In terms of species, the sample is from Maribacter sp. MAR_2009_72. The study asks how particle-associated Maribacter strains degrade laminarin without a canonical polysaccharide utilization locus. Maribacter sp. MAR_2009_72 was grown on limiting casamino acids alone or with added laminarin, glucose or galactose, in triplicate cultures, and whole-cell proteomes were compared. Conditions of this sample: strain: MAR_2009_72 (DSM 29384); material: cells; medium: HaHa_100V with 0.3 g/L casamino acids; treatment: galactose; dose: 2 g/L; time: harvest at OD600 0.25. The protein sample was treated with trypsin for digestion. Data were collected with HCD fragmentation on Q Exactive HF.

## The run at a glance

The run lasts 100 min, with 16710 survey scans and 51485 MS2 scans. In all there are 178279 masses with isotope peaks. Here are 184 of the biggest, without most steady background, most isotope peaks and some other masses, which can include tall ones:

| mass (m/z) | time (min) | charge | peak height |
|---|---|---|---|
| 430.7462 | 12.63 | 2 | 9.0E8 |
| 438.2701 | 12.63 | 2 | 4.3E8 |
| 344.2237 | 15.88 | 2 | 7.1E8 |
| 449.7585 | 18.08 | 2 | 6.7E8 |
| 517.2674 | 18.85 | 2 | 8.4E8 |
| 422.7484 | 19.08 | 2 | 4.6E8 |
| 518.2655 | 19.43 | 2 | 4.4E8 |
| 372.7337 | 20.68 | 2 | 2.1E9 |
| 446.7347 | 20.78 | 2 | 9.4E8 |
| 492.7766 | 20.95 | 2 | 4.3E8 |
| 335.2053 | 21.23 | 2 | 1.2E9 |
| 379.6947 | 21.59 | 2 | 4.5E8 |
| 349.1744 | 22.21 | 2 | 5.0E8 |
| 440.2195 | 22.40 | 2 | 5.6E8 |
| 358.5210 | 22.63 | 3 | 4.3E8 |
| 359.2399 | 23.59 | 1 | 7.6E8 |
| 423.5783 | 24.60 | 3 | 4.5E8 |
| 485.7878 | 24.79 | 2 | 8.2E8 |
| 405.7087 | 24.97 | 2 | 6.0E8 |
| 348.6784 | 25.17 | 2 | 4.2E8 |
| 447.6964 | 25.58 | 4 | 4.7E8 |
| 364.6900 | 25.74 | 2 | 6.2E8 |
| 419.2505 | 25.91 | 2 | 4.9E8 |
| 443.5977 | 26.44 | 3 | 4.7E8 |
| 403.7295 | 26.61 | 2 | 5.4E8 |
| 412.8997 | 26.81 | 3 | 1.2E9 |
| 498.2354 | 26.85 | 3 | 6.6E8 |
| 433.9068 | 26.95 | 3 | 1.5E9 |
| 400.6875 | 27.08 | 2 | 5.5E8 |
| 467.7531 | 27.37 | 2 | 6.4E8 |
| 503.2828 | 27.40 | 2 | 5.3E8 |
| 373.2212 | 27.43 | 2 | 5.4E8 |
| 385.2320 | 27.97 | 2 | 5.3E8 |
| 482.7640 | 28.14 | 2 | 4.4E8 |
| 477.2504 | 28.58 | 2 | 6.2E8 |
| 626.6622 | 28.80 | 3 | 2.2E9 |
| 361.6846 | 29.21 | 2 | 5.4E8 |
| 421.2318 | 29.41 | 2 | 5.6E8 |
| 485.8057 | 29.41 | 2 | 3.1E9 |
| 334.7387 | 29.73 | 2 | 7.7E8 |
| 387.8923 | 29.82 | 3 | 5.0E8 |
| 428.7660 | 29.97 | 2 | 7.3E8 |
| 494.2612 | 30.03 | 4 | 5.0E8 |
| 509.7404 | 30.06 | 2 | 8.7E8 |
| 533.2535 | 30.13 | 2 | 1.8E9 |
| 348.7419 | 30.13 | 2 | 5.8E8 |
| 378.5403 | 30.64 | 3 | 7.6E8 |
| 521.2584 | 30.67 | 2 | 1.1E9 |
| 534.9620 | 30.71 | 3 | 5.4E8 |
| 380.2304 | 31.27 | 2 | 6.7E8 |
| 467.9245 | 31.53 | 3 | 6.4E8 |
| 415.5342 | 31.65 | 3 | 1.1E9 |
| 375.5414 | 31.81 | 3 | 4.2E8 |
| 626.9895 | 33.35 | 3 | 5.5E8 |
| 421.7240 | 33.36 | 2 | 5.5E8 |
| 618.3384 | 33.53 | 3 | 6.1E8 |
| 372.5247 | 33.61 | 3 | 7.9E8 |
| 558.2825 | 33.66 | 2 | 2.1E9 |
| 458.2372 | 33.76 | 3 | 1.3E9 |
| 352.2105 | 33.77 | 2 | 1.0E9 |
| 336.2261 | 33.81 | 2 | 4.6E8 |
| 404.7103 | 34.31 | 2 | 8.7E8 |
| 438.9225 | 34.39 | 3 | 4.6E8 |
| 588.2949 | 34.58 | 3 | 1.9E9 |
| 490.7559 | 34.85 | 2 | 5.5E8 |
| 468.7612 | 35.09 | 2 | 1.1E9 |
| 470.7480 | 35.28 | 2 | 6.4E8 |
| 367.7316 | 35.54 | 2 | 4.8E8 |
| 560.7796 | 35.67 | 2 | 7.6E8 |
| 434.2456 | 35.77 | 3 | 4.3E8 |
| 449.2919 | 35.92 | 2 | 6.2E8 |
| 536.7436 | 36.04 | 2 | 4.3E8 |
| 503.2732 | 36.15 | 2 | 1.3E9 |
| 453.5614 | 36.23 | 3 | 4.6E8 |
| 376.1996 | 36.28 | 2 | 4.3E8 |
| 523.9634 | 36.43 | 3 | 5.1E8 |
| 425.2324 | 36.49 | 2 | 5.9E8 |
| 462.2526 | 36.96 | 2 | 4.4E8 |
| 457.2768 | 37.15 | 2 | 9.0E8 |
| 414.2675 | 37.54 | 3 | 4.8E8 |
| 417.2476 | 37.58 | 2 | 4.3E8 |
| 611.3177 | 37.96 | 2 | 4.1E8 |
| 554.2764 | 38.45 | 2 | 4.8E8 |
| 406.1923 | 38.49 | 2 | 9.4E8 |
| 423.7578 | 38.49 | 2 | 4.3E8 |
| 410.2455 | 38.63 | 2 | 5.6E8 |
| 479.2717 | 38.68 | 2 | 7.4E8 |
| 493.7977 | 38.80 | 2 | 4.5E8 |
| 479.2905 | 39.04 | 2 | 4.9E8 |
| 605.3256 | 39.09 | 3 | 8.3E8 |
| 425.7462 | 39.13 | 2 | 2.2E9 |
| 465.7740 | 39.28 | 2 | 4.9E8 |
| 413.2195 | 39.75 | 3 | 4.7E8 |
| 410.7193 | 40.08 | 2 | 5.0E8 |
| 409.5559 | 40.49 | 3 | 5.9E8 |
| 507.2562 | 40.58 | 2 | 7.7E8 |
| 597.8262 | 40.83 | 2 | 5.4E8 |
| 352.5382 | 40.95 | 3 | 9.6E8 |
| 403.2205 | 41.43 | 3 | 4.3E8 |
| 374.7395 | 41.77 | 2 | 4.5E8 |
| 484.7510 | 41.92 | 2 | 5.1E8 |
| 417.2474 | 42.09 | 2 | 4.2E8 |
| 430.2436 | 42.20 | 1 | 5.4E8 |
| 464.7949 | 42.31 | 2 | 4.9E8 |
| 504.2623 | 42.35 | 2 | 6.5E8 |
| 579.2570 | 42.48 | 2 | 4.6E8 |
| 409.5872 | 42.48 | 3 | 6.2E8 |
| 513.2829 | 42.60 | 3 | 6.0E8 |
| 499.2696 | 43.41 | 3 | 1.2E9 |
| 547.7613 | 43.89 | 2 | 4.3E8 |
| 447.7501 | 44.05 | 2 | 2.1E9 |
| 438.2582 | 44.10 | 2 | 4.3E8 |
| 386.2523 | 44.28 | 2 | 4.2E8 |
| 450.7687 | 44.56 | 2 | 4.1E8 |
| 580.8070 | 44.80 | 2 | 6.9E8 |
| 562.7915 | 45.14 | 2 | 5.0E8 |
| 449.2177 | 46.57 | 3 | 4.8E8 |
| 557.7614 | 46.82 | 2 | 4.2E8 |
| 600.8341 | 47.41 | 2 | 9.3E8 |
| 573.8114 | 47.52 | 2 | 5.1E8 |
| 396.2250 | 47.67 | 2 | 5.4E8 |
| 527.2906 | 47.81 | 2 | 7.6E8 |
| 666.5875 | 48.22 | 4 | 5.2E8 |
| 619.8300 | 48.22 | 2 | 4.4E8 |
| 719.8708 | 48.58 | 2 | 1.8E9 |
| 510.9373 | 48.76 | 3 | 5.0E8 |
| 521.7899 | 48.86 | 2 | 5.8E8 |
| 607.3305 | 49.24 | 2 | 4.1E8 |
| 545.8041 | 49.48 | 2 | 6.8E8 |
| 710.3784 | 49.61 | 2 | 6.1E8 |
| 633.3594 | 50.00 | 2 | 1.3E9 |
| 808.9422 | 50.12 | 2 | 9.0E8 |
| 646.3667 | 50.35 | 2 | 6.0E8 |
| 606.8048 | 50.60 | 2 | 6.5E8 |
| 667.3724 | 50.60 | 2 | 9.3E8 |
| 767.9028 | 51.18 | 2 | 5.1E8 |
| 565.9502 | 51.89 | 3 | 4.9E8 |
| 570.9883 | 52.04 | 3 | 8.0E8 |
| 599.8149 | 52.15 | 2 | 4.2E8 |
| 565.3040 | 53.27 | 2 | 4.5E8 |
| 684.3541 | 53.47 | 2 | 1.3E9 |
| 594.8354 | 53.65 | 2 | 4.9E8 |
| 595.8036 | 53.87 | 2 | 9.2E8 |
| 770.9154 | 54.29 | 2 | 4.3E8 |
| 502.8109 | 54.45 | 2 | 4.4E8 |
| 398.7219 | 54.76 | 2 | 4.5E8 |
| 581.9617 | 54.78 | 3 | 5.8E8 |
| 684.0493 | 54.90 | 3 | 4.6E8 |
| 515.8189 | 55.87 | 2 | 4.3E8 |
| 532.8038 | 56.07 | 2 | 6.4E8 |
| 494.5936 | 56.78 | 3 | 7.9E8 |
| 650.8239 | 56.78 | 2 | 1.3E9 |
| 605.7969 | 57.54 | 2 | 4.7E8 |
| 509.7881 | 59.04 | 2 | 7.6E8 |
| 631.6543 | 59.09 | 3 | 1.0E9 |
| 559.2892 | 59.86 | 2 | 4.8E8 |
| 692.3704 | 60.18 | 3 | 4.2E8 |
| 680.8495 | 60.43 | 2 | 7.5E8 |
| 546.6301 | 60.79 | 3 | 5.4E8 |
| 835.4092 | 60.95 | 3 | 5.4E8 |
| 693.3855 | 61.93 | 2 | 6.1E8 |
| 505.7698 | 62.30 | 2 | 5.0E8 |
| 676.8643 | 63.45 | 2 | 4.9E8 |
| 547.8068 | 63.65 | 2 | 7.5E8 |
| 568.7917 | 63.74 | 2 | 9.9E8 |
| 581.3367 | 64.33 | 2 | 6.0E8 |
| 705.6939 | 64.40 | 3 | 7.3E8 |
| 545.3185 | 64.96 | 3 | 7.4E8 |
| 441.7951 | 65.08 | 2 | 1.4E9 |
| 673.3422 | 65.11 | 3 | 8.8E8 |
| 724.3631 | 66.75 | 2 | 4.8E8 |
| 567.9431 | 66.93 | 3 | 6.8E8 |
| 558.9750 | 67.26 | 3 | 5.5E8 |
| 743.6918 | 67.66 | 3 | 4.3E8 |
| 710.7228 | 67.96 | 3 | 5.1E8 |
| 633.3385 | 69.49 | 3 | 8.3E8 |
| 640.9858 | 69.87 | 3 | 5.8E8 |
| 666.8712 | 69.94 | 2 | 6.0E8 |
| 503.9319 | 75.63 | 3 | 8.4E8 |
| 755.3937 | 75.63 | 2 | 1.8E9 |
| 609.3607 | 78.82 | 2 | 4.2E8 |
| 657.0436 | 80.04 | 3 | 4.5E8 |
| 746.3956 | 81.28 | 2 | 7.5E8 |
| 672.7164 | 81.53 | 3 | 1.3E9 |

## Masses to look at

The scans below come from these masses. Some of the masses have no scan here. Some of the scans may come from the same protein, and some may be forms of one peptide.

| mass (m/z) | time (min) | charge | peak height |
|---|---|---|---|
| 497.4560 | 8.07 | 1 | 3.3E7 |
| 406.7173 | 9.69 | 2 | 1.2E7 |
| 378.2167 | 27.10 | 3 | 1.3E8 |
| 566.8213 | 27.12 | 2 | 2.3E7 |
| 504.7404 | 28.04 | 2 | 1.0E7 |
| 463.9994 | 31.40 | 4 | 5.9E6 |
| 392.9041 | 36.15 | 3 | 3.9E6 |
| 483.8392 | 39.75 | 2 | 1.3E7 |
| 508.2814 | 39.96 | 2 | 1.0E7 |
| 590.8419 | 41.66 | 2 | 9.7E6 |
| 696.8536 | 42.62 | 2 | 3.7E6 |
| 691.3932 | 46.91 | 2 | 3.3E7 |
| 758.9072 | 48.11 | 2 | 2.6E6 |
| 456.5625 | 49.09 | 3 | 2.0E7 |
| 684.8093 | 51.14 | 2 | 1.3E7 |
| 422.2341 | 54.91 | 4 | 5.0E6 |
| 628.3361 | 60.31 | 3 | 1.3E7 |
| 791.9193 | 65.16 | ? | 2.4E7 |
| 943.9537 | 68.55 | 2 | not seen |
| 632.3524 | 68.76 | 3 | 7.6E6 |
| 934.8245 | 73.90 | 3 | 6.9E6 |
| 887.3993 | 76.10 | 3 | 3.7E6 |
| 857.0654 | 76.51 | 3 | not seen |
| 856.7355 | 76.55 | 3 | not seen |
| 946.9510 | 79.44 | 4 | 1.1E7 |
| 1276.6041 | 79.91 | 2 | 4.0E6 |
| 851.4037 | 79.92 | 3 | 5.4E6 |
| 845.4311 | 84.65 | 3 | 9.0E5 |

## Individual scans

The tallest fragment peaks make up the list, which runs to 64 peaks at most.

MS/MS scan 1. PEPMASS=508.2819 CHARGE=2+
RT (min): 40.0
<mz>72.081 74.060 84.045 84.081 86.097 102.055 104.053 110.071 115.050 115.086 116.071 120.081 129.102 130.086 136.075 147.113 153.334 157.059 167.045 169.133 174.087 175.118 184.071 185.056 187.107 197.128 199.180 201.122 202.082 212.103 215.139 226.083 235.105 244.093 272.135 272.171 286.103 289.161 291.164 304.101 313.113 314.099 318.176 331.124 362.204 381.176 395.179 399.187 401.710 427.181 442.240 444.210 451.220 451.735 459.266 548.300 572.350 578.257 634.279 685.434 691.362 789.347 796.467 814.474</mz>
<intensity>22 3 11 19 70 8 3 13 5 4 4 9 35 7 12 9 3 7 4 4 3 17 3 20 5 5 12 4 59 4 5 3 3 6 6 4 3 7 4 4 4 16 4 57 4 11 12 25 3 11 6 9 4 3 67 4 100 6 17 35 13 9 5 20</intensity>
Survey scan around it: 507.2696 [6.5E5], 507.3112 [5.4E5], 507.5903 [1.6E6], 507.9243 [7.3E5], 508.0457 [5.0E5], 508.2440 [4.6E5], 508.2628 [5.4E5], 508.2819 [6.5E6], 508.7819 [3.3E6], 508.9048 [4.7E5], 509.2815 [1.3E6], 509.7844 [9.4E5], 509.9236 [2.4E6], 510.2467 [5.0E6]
Interpreted peaks: [(572.350, "y5"), (86.097, "immonium L/I"), (459.266, "y4"), (202.082, "b2"), (331.124, "b3"), (685.434, "y6"), (814.474, "y7"), (185.056, "b2-NH3"), (175.118, "y1"), (314.099, "b3-NH3"), (84.045, "immonium E-H2O"), (427.181, "b4-NH3"), (444.210, "b4"), (102.055, "immonium E"), (289.161, "y2"), (244.093, "NE internal"), (442.240, "y4-NH3"), (272.135, "y2-NH3"), (796.467, "y7-H2O"), (313.113, "b3-H2O"), (226.083, "NE-H2O internal"), (174.087, "a2"), (184.071, "b2-H2O")]
First choice: SNEILGLNR
How sure: almost certain

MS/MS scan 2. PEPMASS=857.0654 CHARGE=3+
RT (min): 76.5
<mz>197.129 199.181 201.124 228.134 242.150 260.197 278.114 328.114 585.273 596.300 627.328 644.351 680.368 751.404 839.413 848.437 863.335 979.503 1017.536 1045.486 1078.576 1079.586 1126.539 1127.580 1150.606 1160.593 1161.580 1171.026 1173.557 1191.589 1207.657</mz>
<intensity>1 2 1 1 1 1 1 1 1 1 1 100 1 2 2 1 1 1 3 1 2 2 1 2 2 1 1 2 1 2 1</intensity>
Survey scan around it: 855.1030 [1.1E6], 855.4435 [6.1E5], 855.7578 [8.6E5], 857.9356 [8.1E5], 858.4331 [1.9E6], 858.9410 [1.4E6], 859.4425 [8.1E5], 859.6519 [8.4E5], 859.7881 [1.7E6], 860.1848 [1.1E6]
Interpreted peaks: [(1191.589, "y11"), (751.404, "y7"), (596.300, "y11(2+)"), (979.503, "y9"), (1126.539, "y22-NH3(2+)"), (680.368, "y6"), (863.335, "b9"), (260.197, "y2")]
First choice: WGGADFGDGISSIN[Deamidated]PDDIASM[Oxidation]SVLK
How sure: about even
Could also be: WGGADFGDGISSINPDDIASM[Oxidation]SVLK at M+1 - less likely
A deamidated peptide is hard to tell from a heavier isotope of the unmodified one.

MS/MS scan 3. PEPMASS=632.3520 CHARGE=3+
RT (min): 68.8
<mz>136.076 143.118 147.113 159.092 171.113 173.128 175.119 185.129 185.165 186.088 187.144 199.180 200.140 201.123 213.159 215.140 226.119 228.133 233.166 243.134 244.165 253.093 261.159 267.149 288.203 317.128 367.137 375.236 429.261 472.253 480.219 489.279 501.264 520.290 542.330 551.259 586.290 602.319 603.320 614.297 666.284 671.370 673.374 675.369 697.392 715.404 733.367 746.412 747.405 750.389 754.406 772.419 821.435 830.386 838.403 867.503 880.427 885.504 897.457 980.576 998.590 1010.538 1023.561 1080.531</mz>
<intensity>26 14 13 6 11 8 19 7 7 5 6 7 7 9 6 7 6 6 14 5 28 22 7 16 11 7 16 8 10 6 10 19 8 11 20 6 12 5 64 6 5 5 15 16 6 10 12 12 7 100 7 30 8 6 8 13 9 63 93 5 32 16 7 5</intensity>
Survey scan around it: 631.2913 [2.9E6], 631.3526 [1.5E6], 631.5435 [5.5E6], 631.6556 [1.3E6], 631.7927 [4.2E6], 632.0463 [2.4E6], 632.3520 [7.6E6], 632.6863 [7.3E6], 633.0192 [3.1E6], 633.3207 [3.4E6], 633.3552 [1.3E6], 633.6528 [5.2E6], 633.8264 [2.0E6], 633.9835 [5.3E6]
Interpreted peaks: [(750.389, "y6"), (897.457, "y7"), (603.320, "y5"), (885.504, "b9"), (998.590, "b10"), (772.419, "b8"), (489.279, "y4"), (175.119, "y1"), (1010.538, "y8"), (233.166, "LF-CO internal"), (143.118, "a2"), (586.290, "y5-NH3"), (733.367, "y6-NH3"), (171.113, "b2"), (288.203, "y2"), (715.404, "b7"), (880.427, "y7-NH3"), (201.123, "SL internal"), (173.128, "SL-CO internal"), (375.236, "y3"), (501.264, "b5"), (754.406, "b8-H2O"), (215.140, "TI internal"), (261.159, "LF internal"), (472.253, "y4-NH3"), (187.144, "TI-CO internal"), (697.392, "b7-H2O"), (980.576, "b10-H2O"), (602.319, "b6")]
First choice: LGSDKTIGLLFFNNSLR
How sure: almost certain
Likely co-fragmented peptide: DHNIADGLDKTDYDEFMANLPK [z=4] - y1 147.113, y2 244.165, b2 253.093, b3 367.137, b4 480.219, y5 542.330, b5 551.259, b6 666.284, y6 673.374

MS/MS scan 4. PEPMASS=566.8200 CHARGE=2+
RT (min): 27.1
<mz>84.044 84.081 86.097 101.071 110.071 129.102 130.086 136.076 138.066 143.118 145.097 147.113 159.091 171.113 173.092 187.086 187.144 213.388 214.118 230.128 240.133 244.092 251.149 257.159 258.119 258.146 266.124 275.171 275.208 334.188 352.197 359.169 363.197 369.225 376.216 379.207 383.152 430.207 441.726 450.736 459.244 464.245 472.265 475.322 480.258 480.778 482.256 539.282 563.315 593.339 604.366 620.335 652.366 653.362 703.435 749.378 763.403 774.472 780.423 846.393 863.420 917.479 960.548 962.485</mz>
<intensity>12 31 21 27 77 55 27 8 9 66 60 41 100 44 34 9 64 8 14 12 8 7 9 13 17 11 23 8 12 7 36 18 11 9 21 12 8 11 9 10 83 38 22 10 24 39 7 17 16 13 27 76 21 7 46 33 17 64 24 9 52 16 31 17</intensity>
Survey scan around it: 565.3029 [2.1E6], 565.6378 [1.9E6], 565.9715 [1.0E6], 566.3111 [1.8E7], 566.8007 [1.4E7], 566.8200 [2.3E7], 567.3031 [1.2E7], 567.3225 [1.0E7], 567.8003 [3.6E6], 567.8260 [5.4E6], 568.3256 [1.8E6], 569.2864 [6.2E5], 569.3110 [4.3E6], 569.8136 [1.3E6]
Interpreted peaks: [(159.091, "immonium W"), (774.472, "y7"), (145.097, "a2"), (129.102, "y1-H2O"), (703.435, "y6"), (147.113, "y1"), (480.778, "y8(2+)"), (173.092, "b2"), (84.081, "immonium K-NH3"), (960.548, "y8"), (604.366, "y5"), (130.086, "y1-NH3"), (472.265, "y8-NH3(2+)"), (359.169, "b3"), (84.044, "immonium E-H2O"), (275.208, "y2"), (430.207, "b4"), (475.322, "y4")]
First choice: TAWAVETVKK
How sure: almost certain
Likely co-fragmented peptide: GIVNEGVTSTR [z=2] - b2 171.113, y3 363.197, y4 464.245, y5 563.315, y6 620.335, y7 749.378, y8 863.420, y9 962.485

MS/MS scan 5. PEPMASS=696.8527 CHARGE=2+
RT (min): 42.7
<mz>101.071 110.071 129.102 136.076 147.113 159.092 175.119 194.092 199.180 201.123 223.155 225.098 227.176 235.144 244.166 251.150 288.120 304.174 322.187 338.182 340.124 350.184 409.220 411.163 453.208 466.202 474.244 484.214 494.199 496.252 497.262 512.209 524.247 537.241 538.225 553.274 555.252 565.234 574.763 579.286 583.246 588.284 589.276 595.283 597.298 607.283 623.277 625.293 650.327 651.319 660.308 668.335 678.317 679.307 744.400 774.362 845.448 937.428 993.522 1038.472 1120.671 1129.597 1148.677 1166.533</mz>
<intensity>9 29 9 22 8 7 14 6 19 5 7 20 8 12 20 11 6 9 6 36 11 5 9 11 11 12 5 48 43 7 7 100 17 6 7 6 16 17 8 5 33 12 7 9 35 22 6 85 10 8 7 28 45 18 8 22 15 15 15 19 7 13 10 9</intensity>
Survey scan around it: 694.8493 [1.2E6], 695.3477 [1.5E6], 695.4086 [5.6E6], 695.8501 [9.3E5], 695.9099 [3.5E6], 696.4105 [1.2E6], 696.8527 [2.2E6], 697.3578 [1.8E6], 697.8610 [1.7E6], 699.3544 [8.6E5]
Interpreted peaks: [(136.076, "immonium Y"), (774.362, "y6"), (199.180, "a2"), (1038.472, "y8"), (937.428, "y7"), (175.119, "y1"), (588.284, "y5"), (101.071, "immonium Q"), (1166.533, "y9"), (574.763, "y9-H2O(2+)"), (227.176, "b2"), (159.092, "immonium W"), (474.244, "y4")]
First choice: ILQTYWNQNGR
How sure: highly likely

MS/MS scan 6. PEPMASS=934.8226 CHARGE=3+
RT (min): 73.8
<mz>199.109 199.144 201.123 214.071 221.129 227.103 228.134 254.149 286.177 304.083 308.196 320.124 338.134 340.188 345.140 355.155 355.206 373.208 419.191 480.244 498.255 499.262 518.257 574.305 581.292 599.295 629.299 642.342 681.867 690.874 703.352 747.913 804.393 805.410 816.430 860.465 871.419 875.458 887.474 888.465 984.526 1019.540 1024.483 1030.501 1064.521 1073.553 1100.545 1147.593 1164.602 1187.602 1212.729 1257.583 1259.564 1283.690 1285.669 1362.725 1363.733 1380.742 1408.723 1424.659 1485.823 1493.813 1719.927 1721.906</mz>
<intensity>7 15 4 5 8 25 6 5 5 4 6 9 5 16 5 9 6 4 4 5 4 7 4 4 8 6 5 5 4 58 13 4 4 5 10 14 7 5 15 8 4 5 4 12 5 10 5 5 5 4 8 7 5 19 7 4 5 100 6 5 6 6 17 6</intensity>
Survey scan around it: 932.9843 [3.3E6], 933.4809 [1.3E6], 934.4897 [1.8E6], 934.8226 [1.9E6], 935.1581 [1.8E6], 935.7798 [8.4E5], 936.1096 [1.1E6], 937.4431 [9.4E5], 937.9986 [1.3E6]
Interpreted peaks: [(1380.742, "y12"), (690.874, "y12(2+)"), (227.103, "PE internal"), (1283.690, "y11"), (1719.927, "y15"), (340.188, "PEL internal"), (199.144, "b2"), (887.474, "y8"), (860.465, "y15(2+)"), (703.352, "y6"), (1073.553, "y9"), (816.430, "y7"), (320.124, "SSY-H2O internal"), (199.109, "TP internal"), (499.262, "y4"), (1493.813, "y13"), (308.196, "LPP internal"), (1363.733, "y12-H2O 13C"), (642.342, "y11(2+)"), (629.299, "y5-NH3"), (1064.521, "b11-H2O"), (286.177, "b3"), (805.410, "b8-H2O"), (338.134, "SSY internal"), (681.867, "y12-H2O(2+)"), (518.257, "b5-H2O"), (373.208, "b4"), (201.123, "SL internal"), (1362.725, "y12-H2O")]
First choice: VVSSYSSLTGTPELPPLWALGFHQSK at M+1
How sure: highly likely

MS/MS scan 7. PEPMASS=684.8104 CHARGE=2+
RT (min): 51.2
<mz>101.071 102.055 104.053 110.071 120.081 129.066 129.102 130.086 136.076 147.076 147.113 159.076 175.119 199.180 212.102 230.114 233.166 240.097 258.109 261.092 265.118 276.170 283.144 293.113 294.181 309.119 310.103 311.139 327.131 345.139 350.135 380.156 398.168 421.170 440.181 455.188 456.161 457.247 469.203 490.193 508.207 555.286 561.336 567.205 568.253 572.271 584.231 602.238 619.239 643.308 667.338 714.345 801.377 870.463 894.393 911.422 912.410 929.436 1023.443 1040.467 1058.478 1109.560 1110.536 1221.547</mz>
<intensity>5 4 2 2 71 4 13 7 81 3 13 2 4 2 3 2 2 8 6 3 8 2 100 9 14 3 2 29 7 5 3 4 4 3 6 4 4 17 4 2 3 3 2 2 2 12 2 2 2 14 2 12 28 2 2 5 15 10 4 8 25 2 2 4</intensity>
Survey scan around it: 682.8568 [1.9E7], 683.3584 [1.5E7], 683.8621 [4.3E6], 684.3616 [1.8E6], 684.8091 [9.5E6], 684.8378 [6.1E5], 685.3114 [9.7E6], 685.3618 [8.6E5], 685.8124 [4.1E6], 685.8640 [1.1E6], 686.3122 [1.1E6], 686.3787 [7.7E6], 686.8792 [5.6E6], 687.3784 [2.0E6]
Interpreted peaks: [(283.144, "a2"), (136.076, "immonium Y"), (120.081, "immonium F"), (311.139, "b2"), (801.377, "y7"), (1058.478, "y9"), (457.247, "y3"), (912.410, "y8-NH3"), (294.181, "y2"), (643.308, "y5"), (129.102, "y1-H2O"), (147.113, "y1"), (572.271, "y4"), (714.345, "y6"), (929.436, "y8"), (293.113, "YE internal"), (1040.467, "y9-H2O"), (265.118, "YE-CO internal"), (240.097, "EQ-H2O internal"), (327.131, "EQS-H2O internal"), (130.086, "y1-NH3"), (258.109, "EQ internal"), (440.181, "b3"), (911.422, "y8-H2O"), (345.139, "EQS internal"), (101.071, "immonium Q"), (102.055, "immonium E"), (1221.547, "y10"), (421.170, "YEQ internal"), (508.207, "YEQS internal"), (350.135, "ADY internal"), (212.102, "SAA-H2O internal"), (159.076, "SA internal"), (276.170, "y2-H2O"), (230.114, "SAA internal")]
First choice: FYEQSAADYFK
How sure: almost certain

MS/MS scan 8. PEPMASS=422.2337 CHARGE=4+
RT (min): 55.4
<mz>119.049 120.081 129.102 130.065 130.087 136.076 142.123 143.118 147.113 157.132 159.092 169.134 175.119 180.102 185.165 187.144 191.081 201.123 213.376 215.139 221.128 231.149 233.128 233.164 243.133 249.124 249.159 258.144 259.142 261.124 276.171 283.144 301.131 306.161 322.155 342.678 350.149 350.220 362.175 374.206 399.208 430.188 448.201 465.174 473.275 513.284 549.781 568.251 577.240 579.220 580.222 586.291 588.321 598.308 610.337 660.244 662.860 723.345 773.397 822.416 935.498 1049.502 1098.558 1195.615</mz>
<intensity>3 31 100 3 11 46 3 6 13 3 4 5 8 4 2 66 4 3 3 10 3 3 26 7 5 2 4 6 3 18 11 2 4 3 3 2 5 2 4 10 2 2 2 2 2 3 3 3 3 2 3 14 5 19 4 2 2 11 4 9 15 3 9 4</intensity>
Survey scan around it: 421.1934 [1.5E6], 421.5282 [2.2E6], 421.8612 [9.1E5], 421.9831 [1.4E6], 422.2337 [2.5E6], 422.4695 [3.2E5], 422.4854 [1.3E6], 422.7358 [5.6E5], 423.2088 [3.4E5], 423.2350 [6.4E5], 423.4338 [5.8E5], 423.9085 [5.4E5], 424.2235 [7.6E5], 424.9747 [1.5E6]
Interpreted peaks: nothing assigned
First choice: no reliable match

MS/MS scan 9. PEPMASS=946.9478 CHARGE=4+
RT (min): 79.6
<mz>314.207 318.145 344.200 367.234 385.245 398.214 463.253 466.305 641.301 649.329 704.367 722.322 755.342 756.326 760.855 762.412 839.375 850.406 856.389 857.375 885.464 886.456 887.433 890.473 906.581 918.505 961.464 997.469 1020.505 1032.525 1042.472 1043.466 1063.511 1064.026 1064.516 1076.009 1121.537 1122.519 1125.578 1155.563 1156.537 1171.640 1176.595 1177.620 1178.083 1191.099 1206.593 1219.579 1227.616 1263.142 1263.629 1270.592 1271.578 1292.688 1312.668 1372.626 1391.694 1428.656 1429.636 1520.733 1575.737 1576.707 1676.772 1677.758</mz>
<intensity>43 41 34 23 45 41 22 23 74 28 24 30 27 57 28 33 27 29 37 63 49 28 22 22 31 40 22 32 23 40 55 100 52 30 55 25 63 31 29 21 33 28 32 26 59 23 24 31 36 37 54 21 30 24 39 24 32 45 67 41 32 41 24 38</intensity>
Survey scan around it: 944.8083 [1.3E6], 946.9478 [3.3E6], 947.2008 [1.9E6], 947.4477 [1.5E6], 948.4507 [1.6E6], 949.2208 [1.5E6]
Interpreted peaks: nothing assigned
First choice: no confident match

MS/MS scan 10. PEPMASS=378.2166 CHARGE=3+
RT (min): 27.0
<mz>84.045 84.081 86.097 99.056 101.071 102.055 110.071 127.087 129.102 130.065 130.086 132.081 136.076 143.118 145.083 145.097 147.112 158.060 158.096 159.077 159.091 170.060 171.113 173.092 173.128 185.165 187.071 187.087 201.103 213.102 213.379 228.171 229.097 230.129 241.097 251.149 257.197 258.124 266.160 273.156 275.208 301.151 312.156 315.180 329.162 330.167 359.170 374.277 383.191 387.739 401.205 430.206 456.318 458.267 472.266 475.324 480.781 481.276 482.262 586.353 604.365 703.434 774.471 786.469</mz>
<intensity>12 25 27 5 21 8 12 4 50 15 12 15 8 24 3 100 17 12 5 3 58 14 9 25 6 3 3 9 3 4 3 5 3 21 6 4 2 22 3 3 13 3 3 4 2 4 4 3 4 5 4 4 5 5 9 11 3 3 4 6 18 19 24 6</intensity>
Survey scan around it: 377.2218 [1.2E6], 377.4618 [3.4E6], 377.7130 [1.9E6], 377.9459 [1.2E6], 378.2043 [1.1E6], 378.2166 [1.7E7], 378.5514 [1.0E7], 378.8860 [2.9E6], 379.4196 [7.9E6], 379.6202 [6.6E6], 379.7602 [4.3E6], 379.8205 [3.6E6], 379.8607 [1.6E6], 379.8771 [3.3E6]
Same neutral mass as scan 4, in a different charge state and at about the same time. Recurring here: that scan's b4, y1, y2, y4, y5, y6, y7 and y8(2+).
Interpreted peaks: [(145.097, "a2"), (159.091, "immonium W"), (129.102, "y1-H2O"), (84.081, "immonium K-NH3"), (173.092, "b2"), (774.471, "y7"), (143.118, "AV-CO internal"), (258.124, "AW internal"), (230.129, "AW-CO internal"), (703.434, "y6"), (604.365, "y5"), (147.112, "y1"), (275.208, "y2"), (130.086, "y1-NH3"), (84.045, "immonium E-H2O"), (475.324, "y4"), (171.113, "AV internal"), (472.266, "y8-NH3(2+)"), (102.055, "immonium E"), (586.353, "y5-H2O"), (387.739, "y7(2+)"), (228.171, "VK internal"), (359.170, "b3"), (330.167, "VET internal"), (430.206, "b4"), (401.205, "AVET internal"), (374.277, "y3"), (480.781, "y8(2+)"), (312.156, "VET-H2O internal"), (329.162, "AWA internal"), (257.197, "y2-H2O")]
First choice: TAWAVETVKK
How sure: almost certain

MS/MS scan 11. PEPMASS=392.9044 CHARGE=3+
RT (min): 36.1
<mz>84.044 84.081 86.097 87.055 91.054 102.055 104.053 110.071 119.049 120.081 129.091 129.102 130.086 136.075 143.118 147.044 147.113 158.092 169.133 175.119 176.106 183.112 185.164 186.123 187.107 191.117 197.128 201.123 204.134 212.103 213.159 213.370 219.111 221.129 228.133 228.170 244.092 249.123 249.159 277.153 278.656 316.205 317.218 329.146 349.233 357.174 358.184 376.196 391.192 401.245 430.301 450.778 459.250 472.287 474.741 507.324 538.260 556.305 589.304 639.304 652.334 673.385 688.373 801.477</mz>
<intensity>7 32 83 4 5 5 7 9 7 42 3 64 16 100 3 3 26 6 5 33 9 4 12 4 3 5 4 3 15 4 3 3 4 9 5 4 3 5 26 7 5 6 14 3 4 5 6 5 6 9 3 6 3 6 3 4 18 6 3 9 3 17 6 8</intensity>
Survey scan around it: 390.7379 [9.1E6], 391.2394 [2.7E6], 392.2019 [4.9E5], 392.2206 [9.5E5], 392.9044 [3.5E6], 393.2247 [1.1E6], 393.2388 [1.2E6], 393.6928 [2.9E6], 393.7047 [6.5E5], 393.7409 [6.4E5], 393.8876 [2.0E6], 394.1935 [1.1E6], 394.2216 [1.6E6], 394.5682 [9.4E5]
Interpreted peaks: [(136.075, "immonium Y"), (86.097, "immonium L/I"), (129.102, "y1-H2O"), (84.081, "immonium K-NH3"), (147.113, "y1"), (249.159, "a2"), (673.385, "y6"), (130.086, "y1-NH3"), (204.134, "y2"), (317.218, "y3"), (185.164, "LV-CO internal"), (401.245, "y7(2+)"), (801.477, "y7"), (277.153, "b2"), (84.044, "immonium E-H2O"), (450.778, "y8(2+)"), (357.174, "NEL internal"), (102.055, "immonium E"), (228.170, "VK internal"), (507.324, "y9(2+)"), (186.123, "y2-H2O"), (87.055, "immonium N"), (430.301, "y4"), (244.092, "NE internal"), (213.159, "LV internal"), (187.107, "y2-NH3")]
First choice: YLVKNELLGK
How sure: almost certain

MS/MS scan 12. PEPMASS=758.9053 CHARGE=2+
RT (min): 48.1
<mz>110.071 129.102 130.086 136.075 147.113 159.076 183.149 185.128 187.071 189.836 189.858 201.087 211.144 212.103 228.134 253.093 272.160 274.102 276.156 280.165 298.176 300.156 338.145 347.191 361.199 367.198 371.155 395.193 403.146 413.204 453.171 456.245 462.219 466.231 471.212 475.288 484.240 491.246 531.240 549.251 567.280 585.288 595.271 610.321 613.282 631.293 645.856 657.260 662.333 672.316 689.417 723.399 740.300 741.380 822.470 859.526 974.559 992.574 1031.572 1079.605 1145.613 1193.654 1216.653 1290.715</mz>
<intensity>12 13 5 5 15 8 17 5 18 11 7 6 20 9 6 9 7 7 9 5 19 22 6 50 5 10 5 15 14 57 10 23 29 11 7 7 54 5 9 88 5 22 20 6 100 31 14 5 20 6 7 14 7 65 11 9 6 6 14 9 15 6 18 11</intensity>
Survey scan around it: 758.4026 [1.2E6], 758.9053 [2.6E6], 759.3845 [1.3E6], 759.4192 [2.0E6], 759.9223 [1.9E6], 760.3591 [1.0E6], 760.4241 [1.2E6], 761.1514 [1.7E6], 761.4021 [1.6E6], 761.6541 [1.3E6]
Interpreted peaks: [(300.156, "b3"), (187.071, "b2"), (1216.653, "y12"), (1145.613, "y11"), (147.113, "y1"), (1031.572, "y10"), (129.102, "y1-H2O"), (859.526, "y8"), (159.076, "a2"), (689.417, "y6"), (475.288, "y4"), (272.160, "a3"), (974.559, "y9"), (130.086, "y1-NH3")]
First choice: DAIANGDVATIQSIK at M+1
How sure: highly likely

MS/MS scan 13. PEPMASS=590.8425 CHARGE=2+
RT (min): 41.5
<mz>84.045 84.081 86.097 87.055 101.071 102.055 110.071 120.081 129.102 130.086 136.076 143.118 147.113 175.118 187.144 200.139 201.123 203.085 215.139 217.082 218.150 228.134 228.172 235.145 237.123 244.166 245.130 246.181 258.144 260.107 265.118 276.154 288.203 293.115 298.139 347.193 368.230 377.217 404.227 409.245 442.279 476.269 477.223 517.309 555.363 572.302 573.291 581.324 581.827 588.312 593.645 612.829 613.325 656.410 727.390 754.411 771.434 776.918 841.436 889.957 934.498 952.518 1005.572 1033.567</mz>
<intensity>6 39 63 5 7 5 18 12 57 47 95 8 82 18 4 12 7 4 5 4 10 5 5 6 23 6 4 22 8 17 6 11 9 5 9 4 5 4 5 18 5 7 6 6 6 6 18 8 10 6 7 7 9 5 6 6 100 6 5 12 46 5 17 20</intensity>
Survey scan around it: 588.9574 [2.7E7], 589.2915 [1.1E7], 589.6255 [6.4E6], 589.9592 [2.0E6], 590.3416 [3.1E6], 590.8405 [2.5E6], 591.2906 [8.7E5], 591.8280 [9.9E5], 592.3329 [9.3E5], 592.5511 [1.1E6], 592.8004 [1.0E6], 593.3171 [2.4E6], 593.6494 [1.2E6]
Interpreted peaks: [(771.434, "b7"), (136.076, "immonium Y"), (147.113, "y1"), (86.097, "immonium L/I"), (129.102, "y1-H2O"), (130.086, "y1-NH3"), (934.498, "b8"), (84.081, "immonium K-NH3"), (246.181, "y2"), (1033.567, "b9"), (409.245, "y3"), (1005.572, "a9"), (581.827, "p-NH3(2+)"), (555.363, "b5"), (754.411, "b7-NH3"), (656.410, "b6"), (228.172, "y2-H2O"), (442.279, "b4"), (215.139, "TI internal"), (187.144, "TI-CO internal"), (217.082, "TD internal"), (377.217, "b7-H2O(2+)")]
First choice: RLATITDYVK at M+1
How sure: almost certain

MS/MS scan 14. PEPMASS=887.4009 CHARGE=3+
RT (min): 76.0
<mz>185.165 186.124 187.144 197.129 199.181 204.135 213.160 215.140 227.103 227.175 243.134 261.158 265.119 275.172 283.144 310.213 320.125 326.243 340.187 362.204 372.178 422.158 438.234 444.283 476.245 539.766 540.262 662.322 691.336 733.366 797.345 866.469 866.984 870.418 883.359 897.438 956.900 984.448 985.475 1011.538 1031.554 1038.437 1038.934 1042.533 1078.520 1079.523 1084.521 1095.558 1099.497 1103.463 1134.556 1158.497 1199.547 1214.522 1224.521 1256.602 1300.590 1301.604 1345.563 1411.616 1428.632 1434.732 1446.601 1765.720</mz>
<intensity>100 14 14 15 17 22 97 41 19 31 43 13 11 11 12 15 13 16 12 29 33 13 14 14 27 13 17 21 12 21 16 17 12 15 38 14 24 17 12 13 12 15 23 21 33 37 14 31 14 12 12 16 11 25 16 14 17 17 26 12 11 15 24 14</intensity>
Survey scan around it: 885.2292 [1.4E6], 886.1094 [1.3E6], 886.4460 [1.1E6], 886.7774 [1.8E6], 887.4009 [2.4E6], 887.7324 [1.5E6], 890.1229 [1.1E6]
Interpreted peaks: [(185.165, "a2"), (213.160, "b2"), (243.134, "LE internal"), (215.140, "LE-CO internal"), (883.359, "y16(2+)"), (372.178, "LEE internal"), (362.204, "y4"), (476.245, "y5"), (1345.563, "y12"), (1214.522, "y11"), (1446.601, "y13"), (956.900, "y17(2+)"), (1038.934, "y18(2+) 13C"), (204.135, "y2"), (733.366, "y7"), (662.322, "y6"), (984.448, "y9"), (326.243, "b3"), (797.345, "y14(2+)"), (1038.437, "y18(2+)"), (870.418, "y8"), (1099.497, "y10"), (186.124, "y2-H2O"), (1765.720, "y16"), (320.125, "FGD internal"), (422.158, "EEY internal"), (275.172, "y3")]
First choice: IVLEEYFGDFTMDDNHAWNSAGK at M+1
How sure: almost certain

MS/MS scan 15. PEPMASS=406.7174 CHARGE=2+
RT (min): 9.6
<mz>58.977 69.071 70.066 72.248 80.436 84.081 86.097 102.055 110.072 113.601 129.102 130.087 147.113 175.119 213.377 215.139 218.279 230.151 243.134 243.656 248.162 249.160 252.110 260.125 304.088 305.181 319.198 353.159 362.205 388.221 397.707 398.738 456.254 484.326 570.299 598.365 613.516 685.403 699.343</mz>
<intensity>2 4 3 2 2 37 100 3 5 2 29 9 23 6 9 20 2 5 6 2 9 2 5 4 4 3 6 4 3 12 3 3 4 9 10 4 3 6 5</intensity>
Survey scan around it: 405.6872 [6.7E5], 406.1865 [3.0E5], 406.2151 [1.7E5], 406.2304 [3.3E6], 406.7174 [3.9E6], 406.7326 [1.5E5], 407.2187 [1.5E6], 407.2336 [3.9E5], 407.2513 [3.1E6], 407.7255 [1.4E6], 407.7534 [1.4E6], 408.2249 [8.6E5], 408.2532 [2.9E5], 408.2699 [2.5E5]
Interpreted peaks: [(86.097, "immonium L/I"), (84.081, "immonium K-NH3"), (129.102, "y1-H2O"), (147.113, "y1"), (215.139, "a2"), (570.299, "y5"), (130.087, "y1-NH3"), (243.134, "b2"), (319.198, "y3"), (252.110, "NH internal"), (699.343, "y6"), (110.072, "immonium H"), (353.159, "NHT internal"), (456.254, "y4"), (102.055, "immonium E"), (397.707, "p-H2O(2+)")]
First choice: IENHTAK
How sure: highly likely

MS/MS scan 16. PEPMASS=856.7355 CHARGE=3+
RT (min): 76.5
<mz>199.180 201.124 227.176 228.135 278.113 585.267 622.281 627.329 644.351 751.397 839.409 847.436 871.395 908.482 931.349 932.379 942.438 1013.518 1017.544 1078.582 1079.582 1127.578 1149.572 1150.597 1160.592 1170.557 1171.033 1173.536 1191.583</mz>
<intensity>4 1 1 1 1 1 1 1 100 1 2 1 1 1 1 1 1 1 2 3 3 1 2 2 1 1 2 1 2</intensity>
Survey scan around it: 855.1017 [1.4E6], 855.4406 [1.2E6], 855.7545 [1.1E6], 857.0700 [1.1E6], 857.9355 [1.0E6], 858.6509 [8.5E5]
Interpreted peaks: [(1191.583, "y11"), (751.397, "y7")]
First choice: WGGADFGDGISSINPDDIASM[Oxidation]SVLK
How sure: about even

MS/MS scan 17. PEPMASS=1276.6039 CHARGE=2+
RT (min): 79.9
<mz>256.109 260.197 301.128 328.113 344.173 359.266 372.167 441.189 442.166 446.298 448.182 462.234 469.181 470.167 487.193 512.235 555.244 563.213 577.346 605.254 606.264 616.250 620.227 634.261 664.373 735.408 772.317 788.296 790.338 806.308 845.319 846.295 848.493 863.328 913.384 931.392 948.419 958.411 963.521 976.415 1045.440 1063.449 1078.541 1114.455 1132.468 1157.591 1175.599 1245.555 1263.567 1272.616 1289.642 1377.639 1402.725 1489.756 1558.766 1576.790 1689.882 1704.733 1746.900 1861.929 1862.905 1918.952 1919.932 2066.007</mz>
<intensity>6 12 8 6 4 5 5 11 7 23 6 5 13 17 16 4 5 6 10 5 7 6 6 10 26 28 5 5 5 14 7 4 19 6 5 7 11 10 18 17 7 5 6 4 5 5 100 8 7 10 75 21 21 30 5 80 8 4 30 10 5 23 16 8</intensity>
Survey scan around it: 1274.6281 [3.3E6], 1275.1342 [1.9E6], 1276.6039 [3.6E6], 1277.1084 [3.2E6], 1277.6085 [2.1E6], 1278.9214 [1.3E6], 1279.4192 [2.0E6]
Interpreted peaks: [(1175.599, "y11"), (1576.790, "y15"), (1289.642, "y12"), (1746.900, "y17"), (1489.756, "y14"), (735.408, "y7"), (664.373, "y6"), (446.298, "y4"), (1918.952, "y19"), (1402.725, "y13"), (848.493, "y8"), (963.521, "y9"), (976.415, "b10"), (487.193, "b5"), (806.308, "b8"), (469.181, "b5-H2O"), (260.197, "y2"), (948.419, "a10"), (634.261, "b6"), (958.411, "b10-H2O"), (1272.616, "y12-NH3"), (1861.929, "y18"), (1689.882, "y16"), (1245.555, "b13-H2O"), (2066.007, "y20"), (301.128, "b3"), (1263.567, "b13"), (845.319, "b9-H2O"), (606.264, "a6"), (1045.440, "b11-H2O"), (1078.541, "y10"), (328.113, "PDD internal"), (616.250, "b6-H2O"), (863.328, "b9"), (1157.591, "y11-H2O"), (359.266, "y3"), (1063.449, "b11"), (1558.766, "y15-H2O"), (372.167, "b4"), (788.296, "b8-H2O"), (1132.468, "b12-H2O"), (344.173, "a4"), (512.235, "PDDIA internal")]
First choice: WGGADFGDGISSINPDDIASMSVLK
How sure: highly likely
Could also be: GWGADFGDGISSINPDDIASMSVLK - less likely
These differ by one swap of neighbours.

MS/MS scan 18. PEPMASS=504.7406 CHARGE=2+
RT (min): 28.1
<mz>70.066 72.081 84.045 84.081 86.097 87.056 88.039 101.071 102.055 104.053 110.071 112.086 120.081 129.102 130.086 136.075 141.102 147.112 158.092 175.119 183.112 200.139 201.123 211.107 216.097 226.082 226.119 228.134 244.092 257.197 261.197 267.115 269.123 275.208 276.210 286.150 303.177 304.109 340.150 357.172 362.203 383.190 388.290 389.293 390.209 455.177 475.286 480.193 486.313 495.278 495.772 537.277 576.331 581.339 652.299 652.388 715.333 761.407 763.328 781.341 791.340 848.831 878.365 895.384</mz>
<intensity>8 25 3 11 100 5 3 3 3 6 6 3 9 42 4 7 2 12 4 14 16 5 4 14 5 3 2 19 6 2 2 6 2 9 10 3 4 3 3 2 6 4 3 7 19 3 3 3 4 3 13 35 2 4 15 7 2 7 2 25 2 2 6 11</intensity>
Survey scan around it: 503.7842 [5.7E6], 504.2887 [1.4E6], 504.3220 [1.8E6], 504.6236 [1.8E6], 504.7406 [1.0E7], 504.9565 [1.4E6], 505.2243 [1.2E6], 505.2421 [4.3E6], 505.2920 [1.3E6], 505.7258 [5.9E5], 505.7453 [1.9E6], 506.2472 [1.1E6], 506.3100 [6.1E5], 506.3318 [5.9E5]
Interpreted peaks: [(86.097, "immonium L/I"), (537.277, "y4"), (781.341, "y6"), (390.209, "y3"), (228.134, "b2"), (652.299, "y5"), (175.119, "y1"), (211.107, "b2-NH3"), (895.384, "y7"), (120.081, "immonium F"), (244.092, "NE internal"), (878.365, "y7-NH3"), (200.139, "a2"), (87.056, "immonium N"), (216.097, "SQ internal"), (158.092, "y1-NH3"), (303.177, "y2"), (455.177, "b4-NH3"), (286.150, "y2-NH3"), (101.071, "immonium Q"), (340.150, "b3-NH3"), (112.086, "immonium R-NH3"), (226.082, "NE-H2O internal"), (84.045, "immonium E-H2O"), (88.039, "immonium D"), (102.055, "immonium E"), (357.172, "b3")]
First choice: LNEDFSQR
How sure: almost certain

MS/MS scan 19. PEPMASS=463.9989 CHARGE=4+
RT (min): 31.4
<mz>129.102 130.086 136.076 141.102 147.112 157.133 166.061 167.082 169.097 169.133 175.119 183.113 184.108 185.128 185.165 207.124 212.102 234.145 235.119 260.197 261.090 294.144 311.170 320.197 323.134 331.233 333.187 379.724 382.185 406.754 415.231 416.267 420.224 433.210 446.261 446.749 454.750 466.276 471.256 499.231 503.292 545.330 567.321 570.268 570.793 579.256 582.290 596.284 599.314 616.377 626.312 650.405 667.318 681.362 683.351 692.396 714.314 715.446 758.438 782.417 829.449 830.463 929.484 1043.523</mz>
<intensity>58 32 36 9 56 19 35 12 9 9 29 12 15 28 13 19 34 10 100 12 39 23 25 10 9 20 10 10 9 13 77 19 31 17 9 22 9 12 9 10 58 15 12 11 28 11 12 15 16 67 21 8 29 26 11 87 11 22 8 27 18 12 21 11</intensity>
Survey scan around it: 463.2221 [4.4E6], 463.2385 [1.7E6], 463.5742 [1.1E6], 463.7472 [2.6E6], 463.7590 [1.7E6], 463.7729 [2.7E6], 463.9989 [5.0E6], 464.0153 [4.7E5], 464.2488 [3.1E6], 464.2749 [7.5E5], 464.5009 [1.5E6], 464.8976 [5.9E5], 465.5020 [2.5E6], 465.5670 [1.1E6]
Interpreted peaks: nothing assigned
First choice: no peptide assigned

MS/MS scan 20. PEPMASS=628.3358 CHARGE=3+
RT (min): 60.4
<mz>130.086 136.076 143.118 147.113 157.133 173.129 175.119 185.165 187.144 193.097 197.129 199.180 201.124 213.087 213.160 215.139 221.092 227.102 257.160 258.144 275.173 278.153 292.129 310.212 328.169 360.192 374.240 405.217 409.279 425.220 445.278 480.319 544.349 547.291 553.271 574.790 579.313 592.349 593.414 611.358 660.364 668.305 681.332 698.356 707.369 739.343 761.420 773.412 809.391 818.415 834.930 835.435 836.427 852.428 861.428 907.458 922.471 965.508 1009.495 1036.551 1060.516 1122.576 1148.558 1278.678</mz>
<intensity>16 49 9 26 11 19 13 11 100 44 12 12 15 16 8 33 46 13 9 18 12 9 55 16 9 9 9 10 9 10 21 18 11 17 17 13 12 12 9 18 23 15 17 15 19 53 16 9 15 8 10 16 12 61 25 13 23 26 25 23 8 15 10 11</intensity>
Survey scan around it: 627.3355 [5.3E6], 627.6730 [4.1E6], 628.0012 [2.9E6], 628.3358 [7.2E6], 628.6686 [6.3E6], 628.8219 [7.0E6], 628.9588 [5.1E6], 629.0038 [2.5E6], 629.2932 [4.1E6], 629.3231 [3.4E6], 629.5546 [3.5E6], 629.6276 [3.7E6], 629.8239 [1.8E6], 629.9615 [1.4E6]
Interpreted peaks: [(187.144, "a2"), (215.139, "b2"), (147.113, "y1"), (1009.495, "y9"), (922.471, "y8"), (445.278, "y4"), (707.369, "y6"), (553.271, "y10-NH3(2+)"), (761.420, "b7"), (130.086, "y1-NH3"), (835.435, "y7"), (1122.576, "y10"), (197.129, "b2-H2O"), (592.349, "y5"), (1278.678, "y12"), (834.930, "y15(2+)"), (818.415, "y7-NH3")]
First choice: TLFDKGVISSQDFNALK
How sure: almost certain
Likely co-fragmented peptide: GYALLANEFMK [z=2] - b2 221.092, y2 278.153, b3 292.129, b4 405.217, y3 425.220, y5 668.305, y6 739.343, y7 852.428, y8 965.508, y9 1036.551

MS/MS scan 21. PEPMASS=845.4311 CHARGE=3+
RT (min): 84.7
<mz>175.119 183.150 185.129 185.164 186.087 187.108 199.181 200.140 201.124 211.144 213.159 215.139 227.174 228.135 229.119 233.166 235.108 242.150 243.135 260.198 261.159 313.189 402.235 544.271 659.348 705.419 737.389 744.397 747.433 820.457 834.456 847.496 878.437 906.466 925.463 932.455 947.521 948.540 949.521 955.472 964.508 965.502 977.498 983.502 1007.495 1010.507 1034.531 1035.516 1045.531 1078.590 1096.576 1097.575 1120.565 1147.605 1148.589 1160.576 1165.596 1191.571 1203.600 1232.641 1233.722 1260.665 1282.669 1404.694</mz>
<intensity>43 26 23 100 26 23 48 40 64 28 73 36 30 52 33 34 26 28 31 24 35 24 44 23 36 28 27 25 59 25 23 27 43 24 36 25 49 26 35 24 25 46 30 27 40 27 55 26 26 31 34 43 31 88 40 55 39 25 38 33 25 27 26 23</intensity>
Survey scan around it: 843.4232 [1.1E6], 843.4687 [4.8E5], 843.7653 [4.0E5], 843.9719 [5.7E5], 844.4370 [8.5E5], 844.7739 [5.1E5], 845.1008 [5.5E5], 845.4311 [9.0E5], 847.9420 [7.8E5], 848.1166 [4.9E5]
Interpreted peaks: nothing assigned
First choice: unidentified

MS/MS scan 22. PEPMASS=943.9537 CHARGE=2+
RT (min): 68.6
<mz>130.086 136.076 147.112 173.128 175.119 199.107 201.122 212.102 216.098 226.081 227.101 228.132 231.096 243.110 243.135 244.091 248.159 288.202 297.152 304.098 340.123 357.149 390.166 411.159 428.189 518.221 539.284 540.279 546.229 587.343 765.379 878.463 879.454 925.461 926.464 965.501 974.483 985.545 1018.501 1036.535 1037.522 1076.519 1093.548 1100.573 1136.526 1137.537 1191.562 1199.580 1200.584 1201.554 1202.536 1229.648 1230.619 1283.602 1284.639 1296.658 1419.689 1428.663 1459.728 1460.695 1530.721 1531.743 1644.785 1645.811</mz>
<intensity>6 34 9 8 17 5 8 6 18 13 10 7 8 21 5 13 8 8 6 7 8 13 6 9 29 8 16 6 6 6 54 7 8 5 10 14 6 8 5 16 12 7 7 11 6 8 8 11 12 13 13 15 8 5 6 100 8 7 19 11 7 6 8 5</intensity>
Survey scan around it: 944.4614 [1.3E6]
Interpreted peaks: [(1296.658, "y11"), (136.076, "immonium Y"), (428.189, "b4"), (243.110, "b2"), (1459.728, "y12"), (175.119, "y1"), (226.081, "b2-NH3"), (357.149, "b3"), (411.159, "b4-NH3"), (1644.785, "y14"), (340.123, "b3-NH3"), (288.202, "y2")]
First choice: NQNAYPNFDTLYSALR
How sure: highly likely
Likely co-fragmented peptide: KNEISVNTSYFTNEYASLPEYQTK [z=3] - y1 147.112, y2 248.159, y4 539.284, y6 765.379, y7 878.463, y9 1036.535

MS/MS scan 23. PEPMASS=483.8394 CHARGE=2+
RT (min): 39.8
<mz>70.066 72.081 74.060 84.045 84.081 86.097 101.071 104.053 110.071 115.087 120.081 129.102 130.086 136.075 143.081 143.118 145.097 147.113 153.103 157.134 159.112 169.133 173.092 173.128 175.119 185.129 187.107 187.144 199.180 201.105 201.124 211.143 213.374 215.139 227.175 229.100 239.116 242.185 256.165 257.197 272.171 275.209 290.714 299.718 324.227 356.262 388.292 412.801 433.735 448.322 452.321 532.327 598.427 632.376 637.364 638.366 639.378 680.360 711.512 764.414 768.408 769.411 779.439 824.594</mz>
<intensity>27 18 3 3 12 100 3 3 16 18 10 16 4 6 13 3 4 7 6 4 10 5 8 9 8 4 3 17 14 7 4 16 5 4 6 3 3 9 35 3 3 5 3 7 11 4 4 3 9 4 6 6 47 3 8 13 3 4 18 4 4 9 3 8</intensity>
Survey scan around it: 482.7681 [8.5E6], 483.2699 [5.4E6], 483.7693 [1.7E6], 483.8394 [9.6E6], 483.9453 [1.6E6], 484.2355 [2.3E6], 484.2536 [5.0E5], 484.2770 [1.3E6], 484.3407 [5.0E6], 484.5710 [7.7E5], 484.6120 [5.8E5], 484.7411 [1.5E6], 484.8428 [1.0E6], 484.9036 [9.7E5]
Interpreted peaks: [(86.097, "immonium L/I"), (598.427, "y5"), (256.165, "b3"), (70.066, "immonium P"), (711.512, "y6"), (115.087, "a2"), (211.143, "LP internal"), (129.102, "y1-H2O"), (199.180, "IL-CO internal"), (143.081, "b2"), (84.081, "immonium K-NH3"), (324.227, "ILP internal"), (242.185, "LK internal"), (824.594, "y7"), (147.113, "y1"), (299.718, "y5(2+)"), (452.321, "PLLK internal"), (227.175, "IL internal"), (275.209, "y2"), (185.129, "AI internal"), (356.262, "y6(2+)"), (130.086, "y1-NH3"), (388.292, "y3"), (157.134, "AI-CO internal"), (448.322, "y8(2+)"), (412.801, "y7(2+)"), (257.197, "y2-H2O")]
First choice: AAILPLLKK
How sure: almost certain

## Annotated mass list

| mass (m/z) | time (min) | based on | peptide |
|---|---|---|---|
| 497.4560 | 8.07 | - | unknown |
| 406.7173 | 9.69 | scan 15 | IENHTAK |
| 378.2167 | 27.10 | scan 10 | TAWAVETVKK |
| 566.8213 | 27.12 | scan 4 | TAWAVETVKK |
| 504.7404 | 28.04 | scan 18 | LNEDFSQR |
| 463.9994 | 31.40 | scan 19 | unknown |
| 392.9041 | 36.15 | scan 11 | YLVKNELLGK |
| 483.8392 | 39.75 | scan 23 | AAILPLLKK |
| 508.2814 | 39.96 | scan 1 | SNEILGLNR |
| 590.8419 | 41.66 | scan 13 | RLATITDYVK at M+1 |
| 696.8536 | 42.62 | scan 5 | ILQTYWNQNGR |
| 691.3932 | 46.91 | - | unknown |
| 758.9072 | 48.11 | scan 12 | DAIANGDVATIQSIK at M+1 |
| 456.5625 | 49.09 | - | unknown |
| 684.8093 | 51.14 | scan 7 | FYEQSAADYFK |
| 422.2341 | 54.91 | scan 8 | unknown |
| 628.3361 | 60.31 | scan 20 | TLFDKGVISSQDFNALK |
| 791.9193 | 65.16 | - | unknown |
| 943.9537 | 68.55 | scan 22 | NQNAYPNFDTLYSALR |
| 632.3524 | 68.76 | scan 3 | LGSDKTIGLLFFNNSLR |
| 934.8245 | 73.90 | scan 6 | VVSSYSSLTGTPELPPLWALGFHQSK at M+1 |
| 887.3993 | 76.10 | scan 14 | IVLEEYFGDFTMDDNHAWNSAGK at M+1 |
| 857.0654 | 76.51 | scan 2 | WGGADFGDGISSIN[Deamidated]PDDIASM[Oxidation]SVLK (uncertain) |
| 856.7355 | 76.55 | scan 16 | WGGADFGDGISSINPDDIASM[Oxidation]SVLK (uncertain) |
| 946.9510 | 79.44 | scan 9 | unknown |
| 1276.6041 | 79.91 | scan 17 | WGGADFGDGISSINPDDIASMSVLK |
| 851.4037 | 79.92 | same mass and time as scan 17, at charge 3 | WGGADFGDGISSINPDDIASMSVLK |
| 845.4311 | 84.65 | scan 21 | unknown |